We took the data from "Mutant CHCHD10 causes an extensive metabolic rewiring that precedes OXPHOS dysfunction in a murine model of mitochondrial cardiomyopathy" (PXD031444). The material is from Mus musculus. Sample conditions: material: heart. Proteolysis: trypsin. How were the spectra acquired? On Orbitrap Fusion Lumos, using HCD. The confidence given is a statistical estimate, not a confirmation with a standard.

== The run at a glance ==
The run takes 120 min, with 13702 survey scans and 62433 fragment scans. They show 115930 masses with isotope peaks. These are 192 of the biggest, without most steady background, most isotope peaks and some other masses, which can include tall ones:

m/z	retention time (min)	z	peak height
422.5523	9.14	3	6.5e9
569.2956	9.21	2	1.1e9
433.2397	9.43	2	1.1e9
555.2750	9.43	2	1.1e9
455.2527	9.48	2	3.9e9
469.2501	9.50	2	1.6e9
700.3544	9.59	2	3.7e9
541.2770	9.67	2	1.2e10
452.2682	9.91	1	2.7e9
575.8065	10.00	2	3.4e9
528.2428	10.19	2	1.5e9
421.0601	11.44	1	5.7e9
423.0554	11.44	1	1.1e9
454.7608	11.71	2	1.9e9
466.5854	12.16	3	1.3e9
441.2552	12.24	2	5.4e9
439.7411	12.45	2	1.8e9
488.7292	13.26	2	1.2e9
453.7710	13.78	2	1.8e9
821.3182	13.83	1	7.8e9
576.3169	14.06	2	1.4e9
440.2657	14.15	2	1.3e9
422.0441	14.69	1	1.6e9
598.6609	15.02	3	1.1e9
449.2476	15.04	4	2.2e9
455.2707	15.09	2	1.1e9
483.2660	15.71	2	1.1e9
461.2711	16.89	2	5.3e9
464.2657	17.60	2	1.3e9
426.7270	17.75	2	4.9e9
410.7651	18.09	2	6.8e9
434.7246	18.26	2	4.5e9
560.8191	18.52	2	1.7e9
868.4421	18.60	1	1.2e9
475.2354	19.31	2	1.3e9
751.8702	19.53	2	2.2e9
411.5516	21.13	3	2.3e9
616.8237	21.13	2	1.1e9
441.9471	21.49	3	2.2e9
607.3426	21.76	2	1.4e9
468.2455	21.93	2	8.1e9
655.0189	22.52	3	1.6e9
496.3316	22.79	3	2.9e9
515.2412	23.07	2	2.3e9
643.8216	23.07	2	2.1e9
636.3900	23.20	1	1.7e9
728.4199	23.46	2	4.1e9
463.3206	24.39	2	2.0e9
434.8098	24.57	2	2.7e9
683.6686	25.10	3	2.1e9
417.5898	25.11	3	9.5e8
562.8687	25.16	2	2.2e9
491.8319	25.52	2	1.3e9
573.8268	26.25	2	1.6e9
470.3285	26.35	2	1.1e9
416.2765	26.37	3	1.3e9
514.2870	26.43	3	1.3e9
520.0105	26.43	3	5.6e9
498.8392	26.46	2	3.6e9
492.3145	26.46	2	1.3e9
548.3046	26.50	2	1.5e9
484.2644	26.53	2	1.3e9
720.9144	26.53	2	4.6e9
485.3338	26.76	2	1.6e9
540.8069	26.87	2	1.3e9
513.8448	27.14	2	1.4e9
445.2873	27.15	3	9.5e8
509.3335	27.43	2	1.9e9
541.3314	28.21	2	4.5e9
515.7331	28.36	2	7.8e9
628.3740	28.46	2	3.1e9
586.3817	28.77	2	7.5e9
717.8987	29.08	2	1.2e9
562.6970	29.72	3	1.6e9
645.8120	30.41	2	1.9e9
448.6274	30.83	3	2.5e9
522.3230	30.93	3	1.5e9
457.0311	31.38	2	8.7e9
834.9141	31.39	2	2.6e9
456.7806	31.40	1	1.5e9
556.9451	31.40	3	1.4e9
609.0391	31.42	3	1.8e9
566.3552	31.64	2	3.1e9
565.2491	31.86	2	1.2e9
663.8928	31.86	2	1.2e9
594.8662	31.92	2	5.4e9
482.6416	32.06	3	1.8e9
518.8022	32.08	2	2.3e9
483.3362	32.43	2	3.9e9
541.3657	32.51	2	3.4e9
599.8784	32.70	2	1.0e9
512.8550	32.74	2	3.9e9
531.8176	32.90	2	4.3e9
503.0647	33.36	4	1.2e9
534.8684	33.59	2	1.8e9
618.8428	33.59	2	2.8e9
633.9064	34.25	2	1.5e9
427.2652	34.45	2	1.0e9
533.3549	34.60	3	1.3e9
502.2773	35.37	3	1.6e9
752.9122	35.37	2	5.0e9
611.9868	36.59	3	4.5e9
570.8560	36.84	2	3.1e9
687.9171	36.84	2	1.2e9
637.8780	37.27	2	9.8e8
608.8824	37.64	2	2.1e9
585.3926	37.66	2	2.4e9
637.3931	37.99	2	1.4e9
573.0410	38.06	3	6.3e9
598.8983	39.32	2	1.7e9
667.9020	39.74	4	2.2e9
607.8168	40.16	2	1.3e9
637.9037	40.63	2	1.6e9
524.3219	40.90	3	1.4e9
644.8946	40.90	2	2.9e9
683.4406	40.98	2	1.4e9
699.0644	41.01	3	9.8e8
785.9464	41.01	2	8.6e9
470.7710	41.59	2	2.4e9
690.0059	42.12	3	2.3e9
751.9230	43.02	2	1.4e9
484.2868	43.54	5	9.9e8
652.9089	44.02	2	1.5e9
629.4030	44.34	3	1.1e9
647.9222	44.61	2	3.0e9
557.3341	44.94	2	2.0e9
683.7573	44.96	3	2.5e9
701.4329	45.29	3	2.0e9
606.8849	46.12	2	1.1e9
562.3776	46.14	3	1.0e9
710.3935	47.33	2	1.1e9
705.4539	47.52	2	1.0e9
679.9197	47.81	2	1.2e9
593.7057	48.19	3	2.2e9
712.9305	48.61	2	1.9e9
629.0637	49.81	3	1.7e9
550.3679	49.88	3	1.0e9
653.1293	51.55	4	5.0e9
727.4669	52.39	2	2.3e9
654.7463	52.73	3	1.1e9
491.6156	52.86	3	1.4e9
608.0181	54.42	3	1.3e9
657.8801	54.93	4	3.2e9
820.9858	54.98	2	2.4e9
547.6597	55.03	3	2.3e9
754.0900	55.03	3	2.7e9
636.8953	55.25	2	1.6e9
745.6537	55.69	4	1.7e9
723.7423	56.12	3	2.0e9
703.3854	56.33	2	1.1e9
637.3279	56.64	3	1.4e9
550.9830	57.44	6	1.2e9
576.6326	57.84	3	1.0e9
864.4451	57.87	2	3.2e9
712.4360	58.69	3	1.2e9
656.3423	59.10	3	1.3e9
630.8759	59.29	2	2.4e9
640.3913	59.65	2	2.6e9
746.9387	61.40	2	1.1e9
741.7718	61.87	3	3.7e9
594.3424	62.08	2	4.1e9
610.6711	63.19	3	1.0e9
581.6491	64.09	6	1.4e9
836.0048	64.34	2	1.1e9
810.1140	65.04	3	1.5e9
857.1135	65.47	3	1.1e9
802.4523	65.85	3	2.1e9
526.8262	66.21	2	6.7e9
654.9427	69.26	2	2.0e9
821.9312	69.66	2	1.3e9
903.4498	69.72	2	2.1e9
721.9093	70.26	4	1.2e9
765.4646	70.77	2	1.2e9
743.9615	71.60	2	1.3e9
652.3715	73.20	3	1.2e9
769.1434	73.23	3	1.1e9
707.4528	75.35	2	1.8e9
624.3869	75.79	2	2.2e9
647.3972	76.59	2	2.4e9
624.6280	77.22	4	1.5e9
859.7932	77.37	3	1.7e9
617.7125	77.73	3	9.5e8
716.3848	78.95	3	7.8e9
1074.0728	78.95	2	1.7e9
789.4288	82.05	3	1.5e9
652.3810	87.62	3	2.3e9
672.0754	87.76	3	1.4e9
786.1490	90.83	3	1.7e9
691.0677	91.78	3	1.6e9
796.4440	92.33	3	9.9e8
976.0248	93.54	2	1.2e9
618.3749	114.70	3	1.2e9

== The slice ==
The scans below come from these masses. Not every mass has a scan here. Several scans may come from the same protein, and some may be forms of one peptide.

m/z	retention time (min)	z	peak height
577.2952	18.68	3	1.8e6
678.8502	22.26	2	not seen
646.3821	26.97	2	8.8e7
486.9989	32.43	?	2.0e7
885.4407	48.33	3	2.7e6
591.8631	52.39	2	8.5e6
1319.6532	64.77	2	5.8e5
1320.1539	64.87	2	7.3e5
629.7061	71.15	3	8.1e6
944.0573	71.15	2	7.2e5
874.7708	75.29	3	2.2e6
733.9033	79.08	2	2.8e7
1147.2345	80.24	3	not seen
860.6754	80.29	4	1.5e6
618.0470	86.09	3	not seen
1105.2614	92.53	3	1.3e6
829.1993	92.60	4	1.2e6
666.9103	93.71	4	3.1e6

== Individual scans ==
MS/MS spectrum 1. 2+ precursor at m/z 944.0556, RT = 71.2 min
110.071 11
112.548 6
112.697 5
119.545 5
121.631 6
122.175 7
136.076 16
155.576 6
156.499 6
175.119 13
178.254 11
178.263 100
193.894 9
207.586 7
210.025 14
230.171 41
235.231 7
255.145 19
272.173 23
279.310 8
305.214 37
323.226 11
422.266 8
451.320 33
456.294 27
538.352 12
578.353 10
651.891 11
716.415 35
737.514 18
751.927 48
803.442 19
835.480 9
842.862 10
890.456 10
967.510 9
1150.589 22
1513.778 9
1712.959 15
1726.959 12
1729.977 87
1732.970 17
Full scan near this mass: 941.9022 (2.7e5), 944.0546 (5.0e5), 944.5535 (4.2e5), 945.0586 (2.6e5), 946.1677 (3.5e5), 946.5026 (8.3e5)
Putative peptide: [TMTpro]-K[TMTpro]FAEAFEAIPR (0.99)
From: T-complex protein 1 subunit theta (Cct8, P42932)
Assignments: 175.119: y1 | 255.145: y2-17 | 272.173: y2 | 305.214: cleaved tag | 456.294: y4 | 578.353: b5^2 | 651.891: b6^2 | 716.415: b7^2 | 737.514: b1 | 751.927: b8^2 | 803.442: y7 | 1150.589: y10 | 1712.959: b10

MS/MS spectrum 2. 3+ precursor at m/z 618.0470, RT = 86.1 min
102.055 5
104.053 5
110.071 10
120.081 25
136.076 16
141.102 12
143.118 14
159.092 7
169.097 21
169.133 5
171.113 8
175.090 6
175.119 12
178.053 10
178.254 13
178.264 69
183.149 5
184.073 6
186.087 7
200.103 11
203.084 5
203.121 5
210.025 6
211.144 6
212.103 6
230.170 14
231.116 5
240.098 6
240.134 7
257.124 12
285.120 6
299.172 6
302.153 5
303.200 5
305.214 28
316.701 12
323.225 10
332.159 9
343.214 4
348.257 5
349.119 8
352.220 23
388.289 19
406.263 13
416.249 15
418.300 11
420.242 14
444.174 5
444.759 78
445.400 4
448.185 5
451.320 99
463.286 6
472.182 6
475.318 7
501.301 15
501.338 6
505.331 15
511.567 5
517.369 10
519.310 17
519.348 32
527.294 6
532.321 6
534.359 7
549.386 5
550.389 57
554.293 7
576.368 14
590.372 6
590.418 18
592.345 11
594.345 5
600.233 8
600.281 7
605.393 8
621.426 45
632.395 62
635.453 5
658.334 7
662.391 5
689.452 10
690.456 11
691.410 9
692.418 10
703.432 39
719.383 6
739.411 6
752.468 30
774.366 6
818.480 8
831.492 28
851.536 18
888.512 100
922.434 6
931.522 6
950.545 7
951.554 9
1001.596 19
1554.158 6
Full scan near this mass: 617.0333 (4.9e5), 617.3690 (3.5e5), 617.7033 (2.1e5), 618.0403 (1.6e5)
Putative peptide: [TMTpro]-DVIAQGIVMAVK[TMTpro] (0.99)
From: Succinate--CoA ligase [ADP-forming] subunit beta, mitochondrial (Sucla2, Q9Z2I9)
Assignments: 104.053: imm M | 257.124: internal-AQG | 299.172: internal-QGI | 302.153: internal-VMA | 305.214: cleaved tag | 420.242: b1 | 451.320: y1 | 501.301: b2-18 | 519.310: b2 | 550.389: y2 | 621.426: y3 | 632.395: b3 | 703.432: b4 | 752.468: y4 | 831.492: b5 | 851.536: y5 | 888.512: b6 | 1001.596: b7

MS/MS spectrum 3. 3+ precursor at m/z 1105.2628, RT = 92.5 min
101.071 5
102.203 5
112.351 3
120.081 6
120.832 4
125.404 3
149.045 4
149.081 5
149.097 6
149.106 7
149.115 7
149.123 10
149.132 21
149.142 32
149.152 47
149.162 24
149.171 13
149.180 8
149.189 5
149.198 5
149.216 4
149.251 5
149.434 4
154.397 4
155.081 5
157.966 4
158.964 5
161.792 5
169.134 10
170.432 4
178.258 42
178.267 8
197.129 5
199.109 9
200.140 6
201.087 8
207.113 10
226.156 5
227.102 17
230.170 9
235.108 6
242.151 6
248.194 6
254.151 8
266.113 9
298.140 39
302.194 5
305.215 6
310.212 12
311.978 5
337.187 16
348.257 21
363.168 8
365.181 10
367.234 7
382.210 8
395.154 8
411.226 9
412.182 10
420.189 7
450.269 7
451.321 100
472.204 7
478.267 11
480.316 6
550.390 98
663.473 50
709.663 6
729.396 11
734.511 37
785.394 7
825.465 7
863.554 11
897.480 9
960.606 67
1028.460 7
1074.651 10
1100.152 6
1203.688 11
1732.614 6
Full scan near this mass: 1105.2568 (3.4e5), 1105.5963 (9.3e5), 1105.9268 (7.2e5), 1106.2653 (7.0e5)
Putative peptide: SFQGPVLIGSAQGGVNIEDVAAENPEAIVK[TMTpro] (0.90)
From: Succinate--CoA ligase [ADP-forming] subunit beta, mitochondrial (Sucla2, Q9Z2I9)
Assignments: 101.071: imm Q | 120.081: imm F | 155.081: internal-GP | 169.134: internal-PV-28 | 197.129: internal-PV | 199.109: internal-PE-28 | 201.087: internal-AE | 207.113: a2 | 227.102: internal-PE | 235.108: b2 | 242.151: internal-VAA | 254.151: internal-GPV | 298.140: internal-PEA | 305.215: cleaved tag | 310.212: internal-PVL | 363.168: b3 | 367.234: internal-GPVL | 382.210: internal-QGPV | 411.226: internal-PEAI | 412.182: internal-AENP | 420.189: b4 | 451.321: y1 | 472.204: internal-NIED | 480.316: internal-PVLIG | 550.390: y2 | 663.473: y3 | 729.396: b7 | 734.511: y4 | 863.554: y5 | 960.606: y6 | 1074.651: y7 | 1203.688: y8

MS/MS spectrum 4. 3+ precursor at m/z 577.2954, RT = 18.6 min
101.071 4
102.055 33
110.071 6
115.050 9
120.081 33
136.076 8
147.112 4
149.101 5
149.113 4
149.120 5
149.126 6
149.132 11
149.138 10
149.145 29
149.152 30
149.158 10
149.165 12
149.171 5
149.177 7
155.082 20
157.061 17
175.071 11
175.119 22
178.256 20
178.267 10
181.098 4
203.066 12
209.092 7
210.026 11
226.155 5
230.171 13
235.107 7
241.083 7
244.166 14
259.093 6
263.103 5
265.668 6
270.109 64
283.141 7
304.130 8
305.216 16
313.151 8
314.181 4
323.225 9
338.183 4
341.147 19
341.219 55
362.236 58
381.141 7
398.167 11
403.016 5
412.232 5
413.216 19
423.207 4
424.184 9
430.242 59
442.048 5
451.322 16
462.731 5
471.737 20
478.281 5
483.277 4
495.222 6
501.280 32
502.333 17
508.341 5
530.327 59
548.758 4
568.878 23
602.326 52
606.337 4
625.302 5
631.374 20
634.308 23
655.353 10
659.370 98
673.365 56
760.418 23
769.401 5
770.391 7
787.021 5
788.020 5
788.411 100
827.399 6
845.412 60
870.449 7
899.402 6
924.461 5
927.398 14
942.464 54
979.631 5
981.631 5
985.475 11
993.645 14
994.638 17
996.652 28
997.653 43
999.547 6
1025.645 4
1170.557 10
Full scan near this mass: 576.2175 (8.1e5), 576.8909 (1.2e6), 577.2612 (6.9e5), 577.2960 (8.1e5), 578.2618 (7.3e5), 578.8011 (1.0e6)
Putative peptide: [TMTpro]-GPAEEPGDATAPGTR (0.99)
From: Succinate dehydrogenase assembly factor 1, mitochondrial (Sdhaf1, Q3U276)
Assignments: 102.055: imm E | 155.082: internal-PG | 175.119: y1 | 241.083: internal-EE-18 | 259.093: internal-EE | 270.109: internal-PGD | 305.216: cleaved tag | 341.147: internal-PGDA | 362.236: b1 | 412.232: y4-18 | 413.216: y4-17 | 423.207: y9^2 | 430.242: y4 | 462.731: y10-18^2 | 471.737: y10^2 | 501.280: y5 | 502.333: a3 | 530.327: b3 | 602.326: y6 | 631.374: a4 | 655.353: y7-18 | 659.370: b4 | 673.365: y7 | 760.418: a5 | 788.411: b5 | 827.399: y9-18 | 845.412: y9 | 942.464: y10

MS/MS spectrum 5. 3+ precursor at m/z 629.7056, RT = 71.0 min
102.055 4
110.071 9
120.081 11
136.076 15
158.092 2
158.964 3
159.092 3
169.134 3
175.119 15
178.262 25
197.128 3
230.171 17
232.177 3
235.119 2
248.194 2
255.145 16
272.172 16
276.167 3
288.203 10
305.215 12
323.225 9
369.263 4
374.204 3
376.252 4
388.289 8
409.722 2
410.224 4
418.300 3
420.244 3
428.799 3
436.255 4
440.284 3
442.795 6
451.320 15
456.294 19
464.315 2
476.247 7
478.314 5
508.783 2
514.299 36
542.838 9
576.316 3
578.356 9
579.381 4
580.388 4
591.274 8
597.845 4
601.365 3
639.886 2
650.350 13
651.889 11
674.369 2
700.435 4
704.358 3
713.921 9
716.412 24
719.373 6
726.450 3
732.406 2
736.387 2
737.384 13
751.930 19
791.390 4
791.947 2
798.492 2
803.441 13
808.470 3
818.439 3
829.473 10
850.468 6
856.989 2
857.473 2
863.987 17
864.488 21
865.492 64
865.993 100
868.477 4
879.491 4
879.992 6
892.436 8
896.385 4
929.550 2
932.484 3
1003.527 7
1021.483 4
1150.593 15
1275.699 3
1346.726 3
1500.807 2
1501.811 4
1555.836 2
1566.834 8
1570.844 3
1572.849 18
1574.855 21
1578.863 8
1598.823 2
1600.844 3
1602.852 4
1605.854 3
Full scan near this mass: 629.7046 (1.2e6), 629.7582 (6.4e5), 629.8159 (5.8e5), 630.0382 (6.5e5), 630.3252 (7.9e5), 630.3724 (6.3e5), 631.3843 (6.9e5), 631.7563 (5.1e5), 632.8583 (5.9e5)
The same neutral mass as scan 1, at another charge and at about the same time. The peaks in common include that scan's b6^2, b7^2, b8^2, y1, y2, y4, y7 and y10.
Putative peptide: [TMTpro]-K[TMTpro]FAEAFEAIPR (0.99)
From: T-complex protein 1 subunit theta (Cct8, P42932)
Assignments: 102.055: imm E | 120.081: imm F | 158.092: y1-17 | 175.119: y1 | 255.145: y2-17 | 272.172: y2 | 305.215: cleaved tag | 369.263: b1^2 | 442.795: b2^2 | 456.294: y4 | 478.314: b3^2 | 542.838: b4^2 | 578.356: b5^2 | 651.889: b6^2 | 716.412: b7^2 | 732.406: y6 | 751.930: b8^2 | 803.441: y7 | 808.470: b9^2 | 856.989: b10^2 | 932.484: y8 | 1003.527: y9 | 1150.593: y10

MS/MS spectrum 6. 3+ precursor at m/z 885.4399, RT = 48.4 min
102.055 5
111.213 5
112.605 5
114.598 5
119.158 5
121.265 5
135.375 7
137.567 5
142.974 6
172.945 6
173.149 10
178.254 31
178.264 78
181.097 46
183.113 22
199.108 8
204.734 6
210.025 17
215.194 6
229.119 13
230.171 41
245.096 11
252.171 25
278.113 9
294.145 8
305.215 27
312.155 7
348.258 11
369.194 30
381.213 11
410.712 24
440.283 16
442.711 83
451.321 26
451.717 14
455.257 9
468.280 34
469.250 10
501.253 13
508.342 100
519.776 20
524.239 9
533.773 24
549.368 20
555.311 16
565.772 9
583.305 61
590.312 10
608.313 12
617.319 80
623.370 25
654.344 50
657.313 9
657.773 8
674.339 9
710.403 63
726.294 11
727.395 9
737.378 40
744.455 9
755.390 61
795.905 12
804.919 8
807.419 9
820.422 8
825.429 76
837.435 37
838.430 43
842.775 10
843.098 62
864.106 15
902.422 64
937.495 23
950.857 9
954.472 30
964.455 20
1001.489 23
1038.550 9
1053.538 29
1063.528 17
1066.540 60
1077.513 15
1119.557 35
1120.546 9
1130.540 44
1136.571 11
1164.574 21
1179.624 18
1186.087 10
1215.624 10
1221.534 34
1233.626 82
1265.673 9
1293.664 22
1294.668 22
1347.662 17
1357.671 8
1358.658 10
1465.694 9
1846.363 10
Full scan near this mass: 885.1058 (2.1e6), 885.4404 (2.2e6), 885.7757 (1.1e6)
Putative peptide: [TMTpro]-YDATM[Oxidation]VEINPM[Oxidation]VEDSDGK[TMTpro] (0.90)
From: Succinate--CoA ligase [ADP-forming] subunit beta, mitochondrial (Sucla2, Q9Z2I9)
Assignments: 102.055: imm E | 305.215: cleaved tag | 440.283: a1 | 451.321: y1 | 468.280: b1 | 508.342: y2 | 555.311: a2 | 583.305: b2 | 623.370: y3 | 654.344: b3 | 710.403: y4 | 727.395: a4 | 737.378: b4-18 | 755.390: b4 | 807.419: y5-18 | 825.429: y5 | 838.430: b5-64 | 864.106: precursor-64^3 | 902.422: b5 | 937.495: b6-64 | 954.472: y6 | 1001.489: b6 | 1053.538: y7 | 1066.540: b7-64 | 1130.540: b7 | 1136.571: y8-64 | 1179.624: b8-64 | 1233.626: y9-64 | 1293.664: b9-64 | 1294.668: b9-64 M+1 | 1357.671: b9

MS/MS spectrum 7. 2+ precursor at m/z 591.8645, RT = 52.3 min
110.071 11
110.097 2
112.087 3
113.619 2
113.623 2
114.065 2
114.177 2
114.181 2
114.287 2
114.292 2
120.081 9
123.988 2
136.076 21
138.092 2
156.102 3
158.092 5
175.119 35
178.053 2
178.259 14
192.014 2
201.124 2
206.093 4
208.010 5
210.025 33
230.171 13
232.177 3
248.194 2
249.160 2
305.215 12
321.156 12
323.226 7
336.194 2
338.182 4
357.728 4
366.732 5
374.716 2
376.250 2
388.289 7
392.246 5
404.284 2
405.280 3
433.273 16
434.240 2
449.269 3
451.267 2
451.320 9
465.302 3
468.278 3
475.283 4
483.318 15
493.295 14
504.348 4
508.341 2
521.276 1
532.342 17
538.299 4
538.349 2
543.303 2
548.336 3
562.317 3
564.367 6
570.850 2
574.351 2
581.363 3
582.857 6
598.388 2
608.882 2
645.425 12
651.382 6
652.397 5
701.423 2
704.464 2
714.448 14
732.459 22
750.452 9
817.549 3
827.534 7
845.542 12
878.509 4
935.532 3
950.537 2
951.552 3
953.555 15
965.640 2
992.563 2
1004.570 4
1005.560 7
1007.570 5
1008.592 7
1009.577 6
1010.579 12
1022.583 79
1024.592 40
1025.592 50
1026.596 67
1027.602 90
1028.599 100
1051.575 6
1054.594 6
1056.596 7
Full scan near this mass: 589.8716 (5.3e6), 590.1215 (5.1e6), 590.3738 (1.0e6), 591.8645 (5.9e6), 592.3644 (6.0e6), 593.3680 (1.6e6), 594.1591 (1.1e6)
Putative peptide: [TMTpro]-QVLSLYR (0.99)
From: Succinate dehydrogenase assembly factor 1, mitochondrial (Sdhaf1, Q3U276)
Assignments: 112.087: imm R-17 | 136.076: imm Y | 158.092: y1-17 | 175.119: y1 | 305.215: cleaved tag | 321.156: y2-17 | 338.182: y2 | 405.280: a1 | 433.273: b1 | 434.240: y3-17 | 451.267: y3 | 504.348: a2 | 521.276: y4-17 | 532.342: b2 | 538.299: y4 | 582.857: precursor-18^2 | 645.425: b3 | 651.382: y5 | 704.464: a4 | 714.448: b4-18 | 732.459: b4 | 750.452: y6 | 817.549: a5 | 827.534: b5-18 | 845.542: b5

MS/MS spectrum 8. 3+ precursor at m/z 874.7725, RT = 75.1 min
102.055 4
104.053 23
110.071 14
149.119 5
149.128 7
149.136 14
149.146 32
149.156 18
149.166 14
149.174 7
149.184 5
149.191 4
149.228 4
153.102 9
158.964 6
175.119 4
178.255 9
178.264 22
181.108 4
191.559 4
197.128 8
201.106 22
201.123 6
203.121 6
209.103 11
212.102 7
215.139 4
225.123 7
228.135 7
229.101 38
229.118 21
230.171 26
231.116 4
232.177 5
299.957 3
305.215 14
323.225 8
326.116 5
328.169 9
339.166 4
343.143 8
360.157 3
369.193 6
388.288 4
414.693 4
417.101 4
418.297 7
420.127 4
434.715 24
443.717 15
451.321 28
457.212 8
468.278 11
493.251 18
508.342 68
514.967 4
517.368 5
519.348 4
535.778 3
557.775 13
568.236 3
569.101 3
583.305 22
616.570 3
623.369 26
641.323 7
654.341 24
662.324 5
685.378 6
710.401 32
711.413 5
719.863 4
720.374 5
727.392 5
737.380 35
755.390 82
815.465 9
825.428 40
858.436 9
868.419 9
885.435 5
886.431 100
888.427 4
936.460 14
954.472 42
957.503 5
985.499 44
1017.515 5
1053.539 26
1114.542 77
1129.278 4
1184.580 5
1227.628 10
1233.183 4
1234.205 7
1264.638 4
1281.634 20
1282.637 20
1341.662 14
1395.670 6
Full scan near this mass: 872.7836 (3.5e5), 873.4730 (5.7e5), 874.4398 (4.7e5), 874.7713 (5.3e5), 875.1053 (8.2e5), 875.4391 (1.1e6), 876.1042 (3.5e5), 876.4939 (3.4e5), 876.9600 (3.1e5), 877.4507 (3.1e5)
Relative to scan 6, the neutral mass is about 32.00 Da lighter. Shared peaks include scan 6's b4, y1, y2, y3, y4, y5, y6 and y7.
Putative peptide: [TMTpro]-YDATMVEINPMVEDSDGK[TMTpro] (0.99)
From: Succinate--CoA ligase [ADP-forming] subunit beta, mitochondrial (Sucla2, Q9Z2I9)
Assignments: 102.055: imm E | 104.053: imm M | 201.106: internal-PM-28 | 201.123: internal-VE-28 | 203.121: internal-MV-28 | 212.102: internal-NP | 228.135: internal-IN | 229.101: internal-PM | 229.118: internal-VE | 231.116: internal-MV | 305.215: cleaved tag | 328.169: internal-PMV | 343.143: internal-NPM | 360.157: internal-MVE | 451.321: y1 | 457.212: internal-PMVE | 468.278: b1 | 508.342: y2 | 583.305: b2 | 623.369: y3 | 641.323: y9^2 | 654.341: b3 | 710.401: y4 | 727.392: a4 | 737.380: b4-18 | 755.390: b4 | 825.428: y5 | 858.436: a5 | 868.419: b5-18 | 886.431: b5 | 936.460: y6-18 | 954.472: y6 | 957.503: a6 | 985.499: b6 | 1053.539: y7 | 1114.542: b7 | 1184.580: y8 | 1227.628: b8 | 1281.634: y9 | 1282.637: y9 M+1 | 1341.662: b9 | 1395.670: y10

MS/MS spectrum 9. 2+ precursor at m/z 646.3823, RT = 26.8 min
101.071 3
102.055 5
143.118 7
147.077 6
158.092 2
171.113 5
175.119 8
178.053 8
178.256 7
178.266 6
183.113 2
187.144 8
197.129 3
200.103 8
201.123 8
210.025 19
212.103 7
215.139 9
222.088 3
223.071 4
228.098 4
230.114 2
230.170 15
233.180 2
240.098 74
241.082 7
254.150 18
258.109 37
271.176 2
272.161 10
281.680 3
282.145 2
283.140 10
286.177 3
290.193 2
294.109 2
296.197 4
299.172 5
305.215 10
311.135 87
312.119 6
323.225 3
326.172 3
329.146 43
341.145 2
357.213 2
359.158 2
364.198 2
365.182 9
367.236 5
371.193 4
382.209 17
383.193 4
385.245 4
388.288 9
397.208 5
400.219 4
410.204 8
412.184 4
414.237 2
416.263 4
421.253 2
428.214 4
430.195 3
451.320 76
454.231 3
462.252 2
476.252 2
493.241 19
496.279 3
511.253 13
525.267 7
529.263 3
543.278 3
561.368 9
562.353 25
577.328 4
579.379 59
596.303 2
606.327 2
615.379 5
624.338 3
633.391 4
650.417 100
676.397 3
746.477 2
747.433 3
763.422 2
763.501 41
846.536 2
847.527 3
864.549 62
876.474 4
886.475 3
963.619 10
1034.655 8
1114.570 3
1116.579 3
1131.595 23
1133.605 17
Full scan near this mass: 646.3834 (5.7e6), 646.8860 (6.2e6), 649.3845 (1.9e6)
Putative peptide: EQAVTLAQK[TMTpro] (0.99)
From: Succinate--CoA ligase [ADP-forming] subunit beta, mitochondrial (Sucla2, Q9Z2I9)
Assignments: 101.071: imm Q | 102.055: a1 | 143.118: internal-AV-28 | 171.113: internal-AV | 183.113: internal-VT-18 | 187.144: internal-TL-28 | 197.129: internal-TL-18 | 200.103: internal-QA | 201.123: internal-VT | 215.139: internal-TL | 230.114: a2 | 240.098: b2-18 | 241.082: b2-17 | 254.150: internal-AVT-18 | 258.109: b2 | 272.161: internal-AVT | 286.177: internal-TLA | 299.172: internal-QAV | 305.215: cleaved tag | 311.135: b3-18 | 312.119: b3-17 | 329.146: b3 | 385.245: internal-AVTL | 400.219: a4 | 410.204: b4-18 | 414.237: internal-TLAQ | 428.214: b4 | 451.320: y1 | 511.253: b5-18 | 529.263: b5 | 561.368: y2-18 | 562.353: y2-17 | 579.379: y2 | 624.338: b6-18 | 633.391: y3-17 | 650.417: y3 | 746.477: y4-17 | 763.501: y4 | 846.536: y5-18 | 847.527: y5-17 | 864.549: y5 | 963.619: y6 | 1034.655: y7

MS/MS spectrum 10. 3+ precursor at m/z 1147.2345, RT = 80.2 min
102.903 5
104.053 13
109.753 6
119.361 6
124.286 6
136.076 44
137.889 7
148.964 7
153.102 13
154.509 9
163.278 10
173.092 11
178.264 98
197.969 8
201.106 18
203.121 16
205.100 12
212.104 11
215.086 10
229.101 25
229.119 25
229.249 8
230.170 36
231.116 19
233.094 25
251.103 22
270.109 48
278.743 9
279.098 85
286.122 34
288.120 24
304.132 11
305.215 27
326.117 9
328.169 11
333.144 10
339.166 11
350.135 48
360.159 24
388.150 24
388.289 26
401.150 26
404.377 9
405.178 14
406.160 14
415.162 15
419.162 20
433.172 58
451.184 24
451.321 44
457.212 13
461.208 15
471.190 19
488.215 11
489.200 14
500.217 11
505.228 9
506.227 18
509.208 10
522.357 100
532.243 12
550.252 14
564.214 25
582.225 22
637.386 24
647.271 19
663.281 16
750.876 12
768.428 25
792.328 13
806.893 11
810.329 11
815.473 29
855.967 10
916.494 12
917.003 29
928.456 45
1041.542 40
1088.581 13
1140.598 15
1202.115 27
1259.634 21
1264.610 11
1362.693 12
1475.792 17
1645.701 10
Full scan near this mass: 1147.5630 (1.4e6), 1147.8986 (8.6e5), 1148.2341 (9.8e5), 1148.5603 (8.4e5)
Putative peptide: YDATMVEINPMVEDSDGK[TMTpro]VLC[Carbamidomethyl]MDAK[TMTpro] (0.99)
From: Succinate--CoA ligase [ADP-forming] subunit beta, mitochondrial (Sucla2, Q9Z2I9)
Assignments: 104.053: imm M | 136.076: imm Y | 173.092: internal-AT | 201.106: internal-PM-28 | 203.121: internal-MV-28 | 205.100: internal-TM-28 | 212.104: internal-NP | 215.086: internal-TM-18 | 229.101: internal-PM | 229.119: internal-VE | 231.116: internal-MV | 233.094: internal-TM | 251.103: a2 | 270.109: internal-DAT-18 | 279.098: b2 | 286.122: internal-ATM-18 | 288.120: internal-DAT | 304.132: internal-ATM | 305.215: cleaved tag | 328.169: internal-PMV | 350.135: b3 | 360.159: internal-MVE | 419.162: internal-DATM | 433.172: b4-18 | 451.184: b4 | 451.321: y1 | 457.212: internal-PMVE | 461.208: internal-TMVE | 522.357: y2 | 564.214: b5-18 | 582.225: b5 | 637.386: y3 | 663.281: b6-18 | 768.428: y4 | 792.328: b7-18 | 810.329: b7 | 815.473: y9^2 | 916.494: y11^2 | 928.456: y5 | 1041.542: y6 | 1140.598: y7 | 1202.115: y16^2

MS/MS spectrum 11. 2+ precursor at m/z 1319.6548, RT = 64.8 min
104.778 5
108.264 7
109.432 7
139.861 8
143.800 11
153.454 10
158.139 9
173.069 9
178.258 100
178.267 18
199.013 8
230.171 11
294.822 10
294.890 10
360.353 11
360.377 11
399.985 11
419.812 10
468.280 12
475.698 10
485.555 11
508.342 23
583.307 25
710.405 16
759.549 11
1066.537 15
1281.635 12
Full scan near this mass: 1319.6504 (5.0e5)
Relative to scan 6, this peptide measures about 16.00 Da lighter. Shared peaks include that scan's b1, b2, y2 and y4.
Putative peptide: [TMTpro]-YDATM[Oxidation]VEINPMVEDSDGK[TMTpro] (0.90)
From: Succinate--CoA ligase [ADP-forming] subunit beta, mitochondrial (Sucla2, Q9Z2I9)
Assignments: 468.280: b1 | 508.342: y2 | 583.307: b2 | 710.405: y4 | 1066.537: b7-64 | 1281.635: y9

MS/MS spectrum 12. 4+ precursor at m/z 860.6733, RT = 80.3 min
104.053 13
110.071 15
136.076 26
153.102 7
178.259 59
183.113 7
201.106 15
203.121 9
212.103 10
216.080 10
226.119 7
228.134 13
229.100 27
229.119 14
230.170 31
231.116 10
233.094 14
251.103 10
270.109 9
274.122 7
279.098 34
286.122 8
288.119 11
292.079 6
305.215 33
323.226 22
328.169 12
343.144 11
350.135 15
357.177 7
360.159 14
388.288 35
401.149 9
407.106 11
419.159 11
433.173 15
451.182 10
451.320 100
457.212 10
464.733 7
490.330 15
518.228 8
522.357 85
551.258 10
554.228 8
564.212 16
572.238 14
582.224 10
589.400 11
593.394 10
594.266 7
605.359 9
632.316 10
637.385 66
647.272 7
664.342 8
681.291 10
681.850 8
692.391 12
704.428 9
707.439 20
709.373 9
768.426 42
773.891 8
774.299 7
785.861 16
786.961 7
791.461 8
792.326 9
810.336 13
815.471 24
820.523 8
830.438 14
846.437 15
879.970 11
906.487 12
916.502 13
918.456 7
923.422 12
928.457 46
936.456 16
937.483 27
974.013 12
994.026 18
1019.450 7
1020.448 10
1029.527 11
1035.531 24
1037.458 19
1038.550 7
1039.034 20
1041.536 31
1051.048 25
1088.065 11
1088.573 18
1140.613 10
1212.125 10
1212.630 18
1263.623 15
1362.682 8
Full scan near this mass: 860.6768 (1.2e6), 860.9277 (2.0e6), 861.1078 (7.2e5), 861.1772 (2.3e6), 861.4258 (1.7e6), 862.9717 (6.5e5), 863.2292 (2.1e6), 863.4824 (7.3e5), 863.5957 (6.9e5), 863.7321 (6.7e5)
The same neutral mass as scan 10, at another charge and at about the same time. The peaks in common include scan 10's y2, y3, y4, y5, y6, y7, y9^2 and y11^2.
Putative peptide: YDATMVEINPMVEDSDGK[TMTpro]VLC[Carbamidomethyl]MDAK[TMTpro] (0.99)
From: Succinate--CoA ligase [ADP-forming] subunit beta, mitochondrial (Sucla2, Q9Z2I9)
Assignments: 104.053: imm M | 136.076: imm Y | 201.106: internal-PM-28 | 203.121: internal-MV-28 | 212.103: internal-NP | 228.134: internal-IN | 229.100: internal-PM | 229.119: internal-VE | 231.116: internal-MV | 233.094: internal-TM | 251.103: a2 | 270.109: internal-DAT-18 | 274.122: internal-LC[Carbamidomethyl] | 279.098: b2 | 288.119: internal-DAT | 292.079: internal-C[Carbamidomethyl]M | 305.215: cleaved tag | 328.169: internal-PMV | 343.144: internal-NPM | 350.135: b3 | 357.177: internal-EIN | 360.159: internal-MVE | 407.106: internal-C[Carbamidomethyl]MD | 419.159: internal-DATM | 433.173: b4-18 | 451.182: b4 | 451.320: y1 | 457.212: internal-PMVE | 464.733: y5^2 | 490.330: internal-GK[TMTpro] | 522.357: y2 | 554.228: a5 | 564.212: b5-18 | 572.238: internal-PMVED | 582.224: b5 | 589.400: internal-GK[TMTpro]V | 605.359: internal-DGK[TMTpro] | 637.385: y3 | 681.291: b6 | 692.391: internal-SDGK[TMTpro] | 704.428: internal-DGK[TMTpro]V | 768.426: y4 | 786.961: y8^2 | 792.326: b7-18 | 810.336: b7 | 815.471: y9^2 | 916.502: y11^2 | 923.422: b8 | 928.457: y5 | 974.013: y12^2 | 1019.450: b9-18 | 1029.527: y13-18^2 | 1037.458: b9 | 1041.536: y6 | 1088.065: y14^2 | 1088.573: y14^2 M+1 | 1140.613: y7

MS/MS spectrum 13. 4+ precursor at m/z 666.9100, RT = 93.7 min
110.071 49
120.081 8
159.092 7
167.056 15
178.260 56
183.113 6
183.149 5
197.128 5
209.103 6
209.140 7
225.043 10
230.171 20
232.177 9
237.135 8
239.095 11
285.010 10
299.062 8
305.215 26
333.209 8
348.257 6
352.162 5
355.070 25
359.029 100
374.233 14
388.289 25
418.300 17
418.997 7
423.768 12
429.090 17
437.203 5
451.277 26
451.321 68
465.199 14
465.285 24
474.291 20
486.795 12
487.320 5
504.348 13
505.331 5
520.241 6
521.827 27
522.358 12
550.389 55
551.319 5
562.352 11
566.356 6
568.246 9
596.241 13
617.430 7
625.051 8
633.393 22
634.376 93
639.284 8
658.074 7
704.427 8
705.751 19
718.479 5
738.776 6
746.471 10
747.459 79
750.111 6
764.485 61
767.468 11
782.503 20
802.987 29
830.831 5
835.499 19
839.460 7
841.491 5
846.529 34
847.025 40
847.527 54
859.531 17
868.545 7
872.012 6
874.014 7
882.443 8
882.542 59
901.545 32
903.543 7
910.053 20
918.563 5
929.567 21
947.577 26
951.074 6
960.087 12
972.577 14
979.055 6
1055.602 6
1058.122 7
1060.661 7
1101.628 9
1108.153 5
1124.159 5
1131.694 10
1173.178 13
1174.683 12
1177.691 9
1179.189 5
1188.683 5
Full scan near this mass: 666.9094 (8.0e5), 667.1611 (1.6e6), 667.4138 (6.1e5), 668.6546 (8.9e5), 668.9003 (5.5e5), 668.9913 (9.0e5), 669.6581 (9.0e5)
Putative peptide: [TMTpro]-LSEIVTLAK[TMTpro]EAHVDVK[TMTpro] (0.99)
From: Succinate--CoA ligase [ADP-forming] subunit beta, mitochondrial (Sucla2, Q9Z2I9)
Assignments: 110.071: imm H | 209.103: internal-AH | 209.140: internal-HV-28 | 237.135: internal-HV | 305.215: cleaved tag | 333.209: y3^2 | 352.162: internal-HVD | 374.233: y4-17^2 | 418.300: b1 | 451.277: y5^2 | 451.321: y1 | 486.795: y6^2 | 487.320: b2-18 | 504.348: internal-AK[TMTpro] | 505.331: b2 | 550.389: y2 | 551.319: y7^2 | 562.352: internal-K[TMTpro]E | 617.430: internal-LAK[TMTpro] | 633.393: internal-AK[TMTpro]E | 634.376: b3 | 704.427: internal-AK[TMTpro]EA | 705.751: b14^3 | 718.479: internal-TLAK[TMTpro] | 738.776: b15^3 | 746.471: y4-18 | 747.459: b4 | 764.485: y4 | 767.468: y8^2 | 782.503: b9^2 | 802.987: y9^2 | 846.529: b5 | 847.025: b10^2 | 847.527: b10^2 M+1 | 859.531: y10^2 | 882.542: b11^2 | 901.545: y5 | 910.053: y11^2 | 929.567: b6-18 | 947.577: b6 | 951.074: b12^2 | 972.577: y6 | 1058.122: b14^2 | 1060.661: b7 | 1101.628: y7 | 1124.159: y15^2 | 1131.694: b8

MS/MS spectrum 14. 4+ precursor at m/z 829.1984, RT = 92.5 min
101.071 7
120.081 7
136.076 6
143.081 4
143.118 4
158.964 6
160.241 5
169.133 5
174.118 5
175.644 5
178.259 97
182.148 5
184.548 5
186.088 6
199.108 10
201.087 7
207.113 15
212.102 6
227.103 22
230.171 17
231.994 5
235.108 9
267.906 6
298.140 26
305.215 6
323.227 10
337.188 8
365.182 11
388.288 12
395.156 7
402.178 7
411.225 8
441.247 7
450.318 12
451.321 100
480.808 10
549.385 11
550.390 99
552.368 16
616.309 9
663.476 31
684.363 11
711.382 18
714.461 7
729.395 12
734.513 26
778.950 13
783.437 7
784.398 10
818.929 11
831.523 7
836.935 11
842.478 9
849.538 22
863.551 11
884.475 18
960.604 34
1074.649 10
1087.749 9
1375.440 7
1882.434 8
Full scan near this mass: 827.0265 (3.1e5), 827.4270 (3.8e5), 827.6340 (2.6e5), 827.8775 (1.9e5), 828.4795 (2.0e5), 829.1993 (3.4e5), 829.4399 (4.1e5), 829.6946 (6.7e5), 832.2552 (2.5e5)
Same neutral mass as scan 3, at another charge and at about the same time. Recurring here: scan 3's b7, y1, y2, y3, y4, y5, y6 and y7.
Putative peptide: SFQGPVLIGSAQGGVNIEDVAAENPEAIVK[TMTpro] (0.90)
From: Succinate--CoA ligase [ADP-forming] subunit beta, mitochondrial (Sucla2, Q9Z2I9)
Assignments: 101.071: imm Q | 120.081: imm F | 143.081: internal-AA | 186.088: internal-QG | 199.108: internal-PE-28 | 201.087: internal-AE | 207.113: a2 | 212.102: internal-NP | 227.103: internal-PE | 235.108: b2 | 298.140: internal-PEA | 305.215: cleaved tag | 402.178: b4-18 | 411.225: internal-PEAI | 451.321: y1 | 480.808: y6^2 | 550.390: y2 | 616.309: b6 | 663.476: y3 | 711.382: b7-18 | 729.395: b7 | 734.513: y4 | 842.478: b8 | 863.551: y5 | 960.604: y6 | 1074.649: y7

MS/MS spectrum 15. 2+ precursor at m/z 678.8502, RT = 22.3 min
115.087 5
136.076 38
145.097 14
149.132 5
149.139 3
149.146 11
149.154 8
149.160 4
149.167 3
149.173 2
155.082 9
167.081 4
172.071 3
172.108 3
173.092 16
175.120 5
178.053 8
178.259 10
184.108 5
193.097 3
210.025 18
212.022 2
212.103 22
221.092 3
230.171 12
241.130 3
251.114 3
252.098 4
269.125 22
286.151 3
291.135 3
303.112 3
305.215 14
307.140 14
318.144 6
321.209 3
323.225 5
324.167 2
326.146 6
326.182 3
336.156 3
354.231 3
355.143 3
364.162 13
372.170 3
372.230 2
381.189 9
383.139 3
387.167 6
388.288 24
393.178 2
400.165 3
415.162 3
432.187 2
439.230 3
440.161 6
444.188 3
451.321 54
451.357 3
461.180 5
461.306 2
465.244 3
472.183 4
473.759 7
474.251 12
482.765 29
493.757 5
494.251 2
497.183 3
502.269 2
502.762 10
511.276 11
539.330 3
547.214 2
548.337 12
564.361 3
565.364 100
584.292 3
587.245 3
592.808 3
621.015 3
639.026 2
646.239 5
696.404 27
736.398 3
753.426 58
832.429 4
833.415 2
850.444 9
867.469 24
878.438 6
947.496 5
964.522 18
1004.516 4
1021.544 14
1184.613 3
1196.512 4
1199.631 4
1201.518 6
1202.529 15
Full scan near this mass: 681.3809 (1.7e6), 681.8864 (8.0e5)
Putative peptide: TAYGPNGMNK[TMTpro] (0.99)
From: T-complex protein 1 subunit theta (Cct8, P42932)
Assignments: 136.076: imm Y | 145.097: a2 | 155.082: b2-18 | 172.071: internal-NG | 173.092: b2 | 184.108: internal-PN-28 | 193.097: internal-YG-28 | 212.103: internal-PN | 221.092: internal-YG | 269.125: internal-GPN | 303.112: internal-NGM | 305.215: cleaved tag | 318.144: b3-18 | 326.146: internal-GPNG | 336.156: b3 | 393.178: b4 | 400.165: internal-PNGM | 432.187: internal-YGPN | 451.321: y1 | 474.251: y6-17^2 | 482.765: y6^2 | 502.762: y7-17^2 | 511.276: y7^2 | 548.337: y2-17 | 565.364: y2 | 584.292: y8-17^2 | 587.245: b6-17 | 592.808: y8^2 | 696.404: y3 | 736.398: y4-17 | 753.426: y4 | 850.444: y5-17 | 867.469: y5 | 947.496: y6-17 | 964.522: y6 | 1004.516: y7-17 | 1021.544: y7 | 1184.613: y8

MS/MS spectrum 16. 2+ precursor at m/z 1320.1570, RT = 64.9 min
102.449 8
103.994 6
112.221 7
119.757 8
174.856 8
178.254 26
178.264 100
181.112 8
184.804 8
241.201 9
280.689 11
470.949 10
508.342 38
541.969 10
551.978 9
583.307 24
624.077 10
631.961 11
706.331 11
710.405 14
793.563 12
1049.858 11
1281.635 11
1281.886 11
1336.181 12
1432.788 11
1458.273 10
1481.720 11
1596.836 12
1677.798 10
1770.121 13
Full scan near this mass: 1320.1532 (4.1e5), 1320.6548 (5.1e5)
Putative peptide: [TMTpro]-YDATM[Oxidation]VEINPMVEDSDGK[TMTpro] at M+1 (0.55)
From: Succinate--CoA ligase [ADP-forming] subunit beta, mitochondrial (Sucla2, Q9Z2I9), if the peptide is right
Assignments: 508.342: y2 | 583.307: b2 | 710.405: y4 | 1281.635: y9

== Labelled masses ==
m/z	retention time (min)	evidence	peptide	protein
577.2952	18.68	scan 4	[TMTpro]-GPAEEPGDATAPGTR	Sdhaf1
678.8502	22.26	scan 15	TAYGPNGMNK[TMTpro]	Cct8
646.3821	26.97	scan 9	EQAVTLAQK[TMTpro]	Sucla2
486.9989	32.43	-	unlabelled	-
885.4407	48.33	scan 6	[TMTpro]-YDATM[Oxidation]VEINPM[Oxidation]VEDSDGK[TMTpro]	Sucla2
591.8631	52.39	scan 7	[TMTpro]-QVLSLYR	Sdhaf1
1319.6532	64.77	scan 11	[TMTpro]-YDATM[Oxidation]VEINPMVEDSDGK[TMTpro]	Sucla2
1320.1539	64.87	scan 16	[TMTpro]-YDATM[Oxidation]VEINPMVEDSDGK[TMTpro] at M+1 (uncertain)	Sucla2, if the peptide is right
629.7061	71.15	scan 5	[TMTpro]-K[TMTpro]FAEAFEAIPR	Cct8
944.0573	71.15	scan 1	[TMTpro]-K[TMTpro]FAEAFEAIPR	Cct8
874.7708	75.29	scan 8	[TMTpro]-YDATMVEINPMVEDSDGK[TMTpro]	Sucla2
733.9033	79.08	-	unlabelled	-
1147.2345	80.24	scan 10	YDATMVEINPMVEDSDGK[TMTpro]VLC[Carbamidomethyl]MDAK[TMTpro]	Sucla2
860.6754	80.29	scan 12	YDATMVEINPMVEDSDGK[TMTpro]VLC[Carbamidomethyl]MDAK[TMTpro]	Sucla2
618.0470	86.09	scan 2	[TMTpro]-DVIAQGIVMAVK[TMTpro]	Sucla2
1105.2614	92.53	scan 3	SFQGPVLIGSAQGGVNIEDVAAENPEAIVK[TMTpro]	Sucla2
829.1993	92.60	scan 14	SFQGPVLIGSAQGGVNIEDVAAENPEAIVK[TMTpro]	Sucla2
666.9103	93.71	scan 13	[TMTpro]-LSEIVTLAK[TMTpro]EAHVDVK[TMTpro]	Sucla2

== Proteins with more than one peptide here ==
- Scans 1, 5 and 15: 2 peptides of T-complex protein 1 subunit theta (Cct8, P42932). These scans cover residues 45-54 and 440-450 of its 548 residues.
- Scans 2, 3, 6, 8, 9, 10, 11, 12, 13 and 14: 6 peptides of Succinate--CoA ligase [ADP-forming] subunit beta, mitochondrial (Sucla2, Q9Z2I9). These scans cover residues 176-205, 217-225, 250-274, 385-396 and 443-458 of its 463 residues. Scan 16 may belong here too.
- Scans 4 and 7: 2 peptides of Succinate dehydrogenase assembly factor 1, mitochondrial (Sdhaf1, Q3U276). These scans cover residues 10-16 and 80-94 of its 118 residues.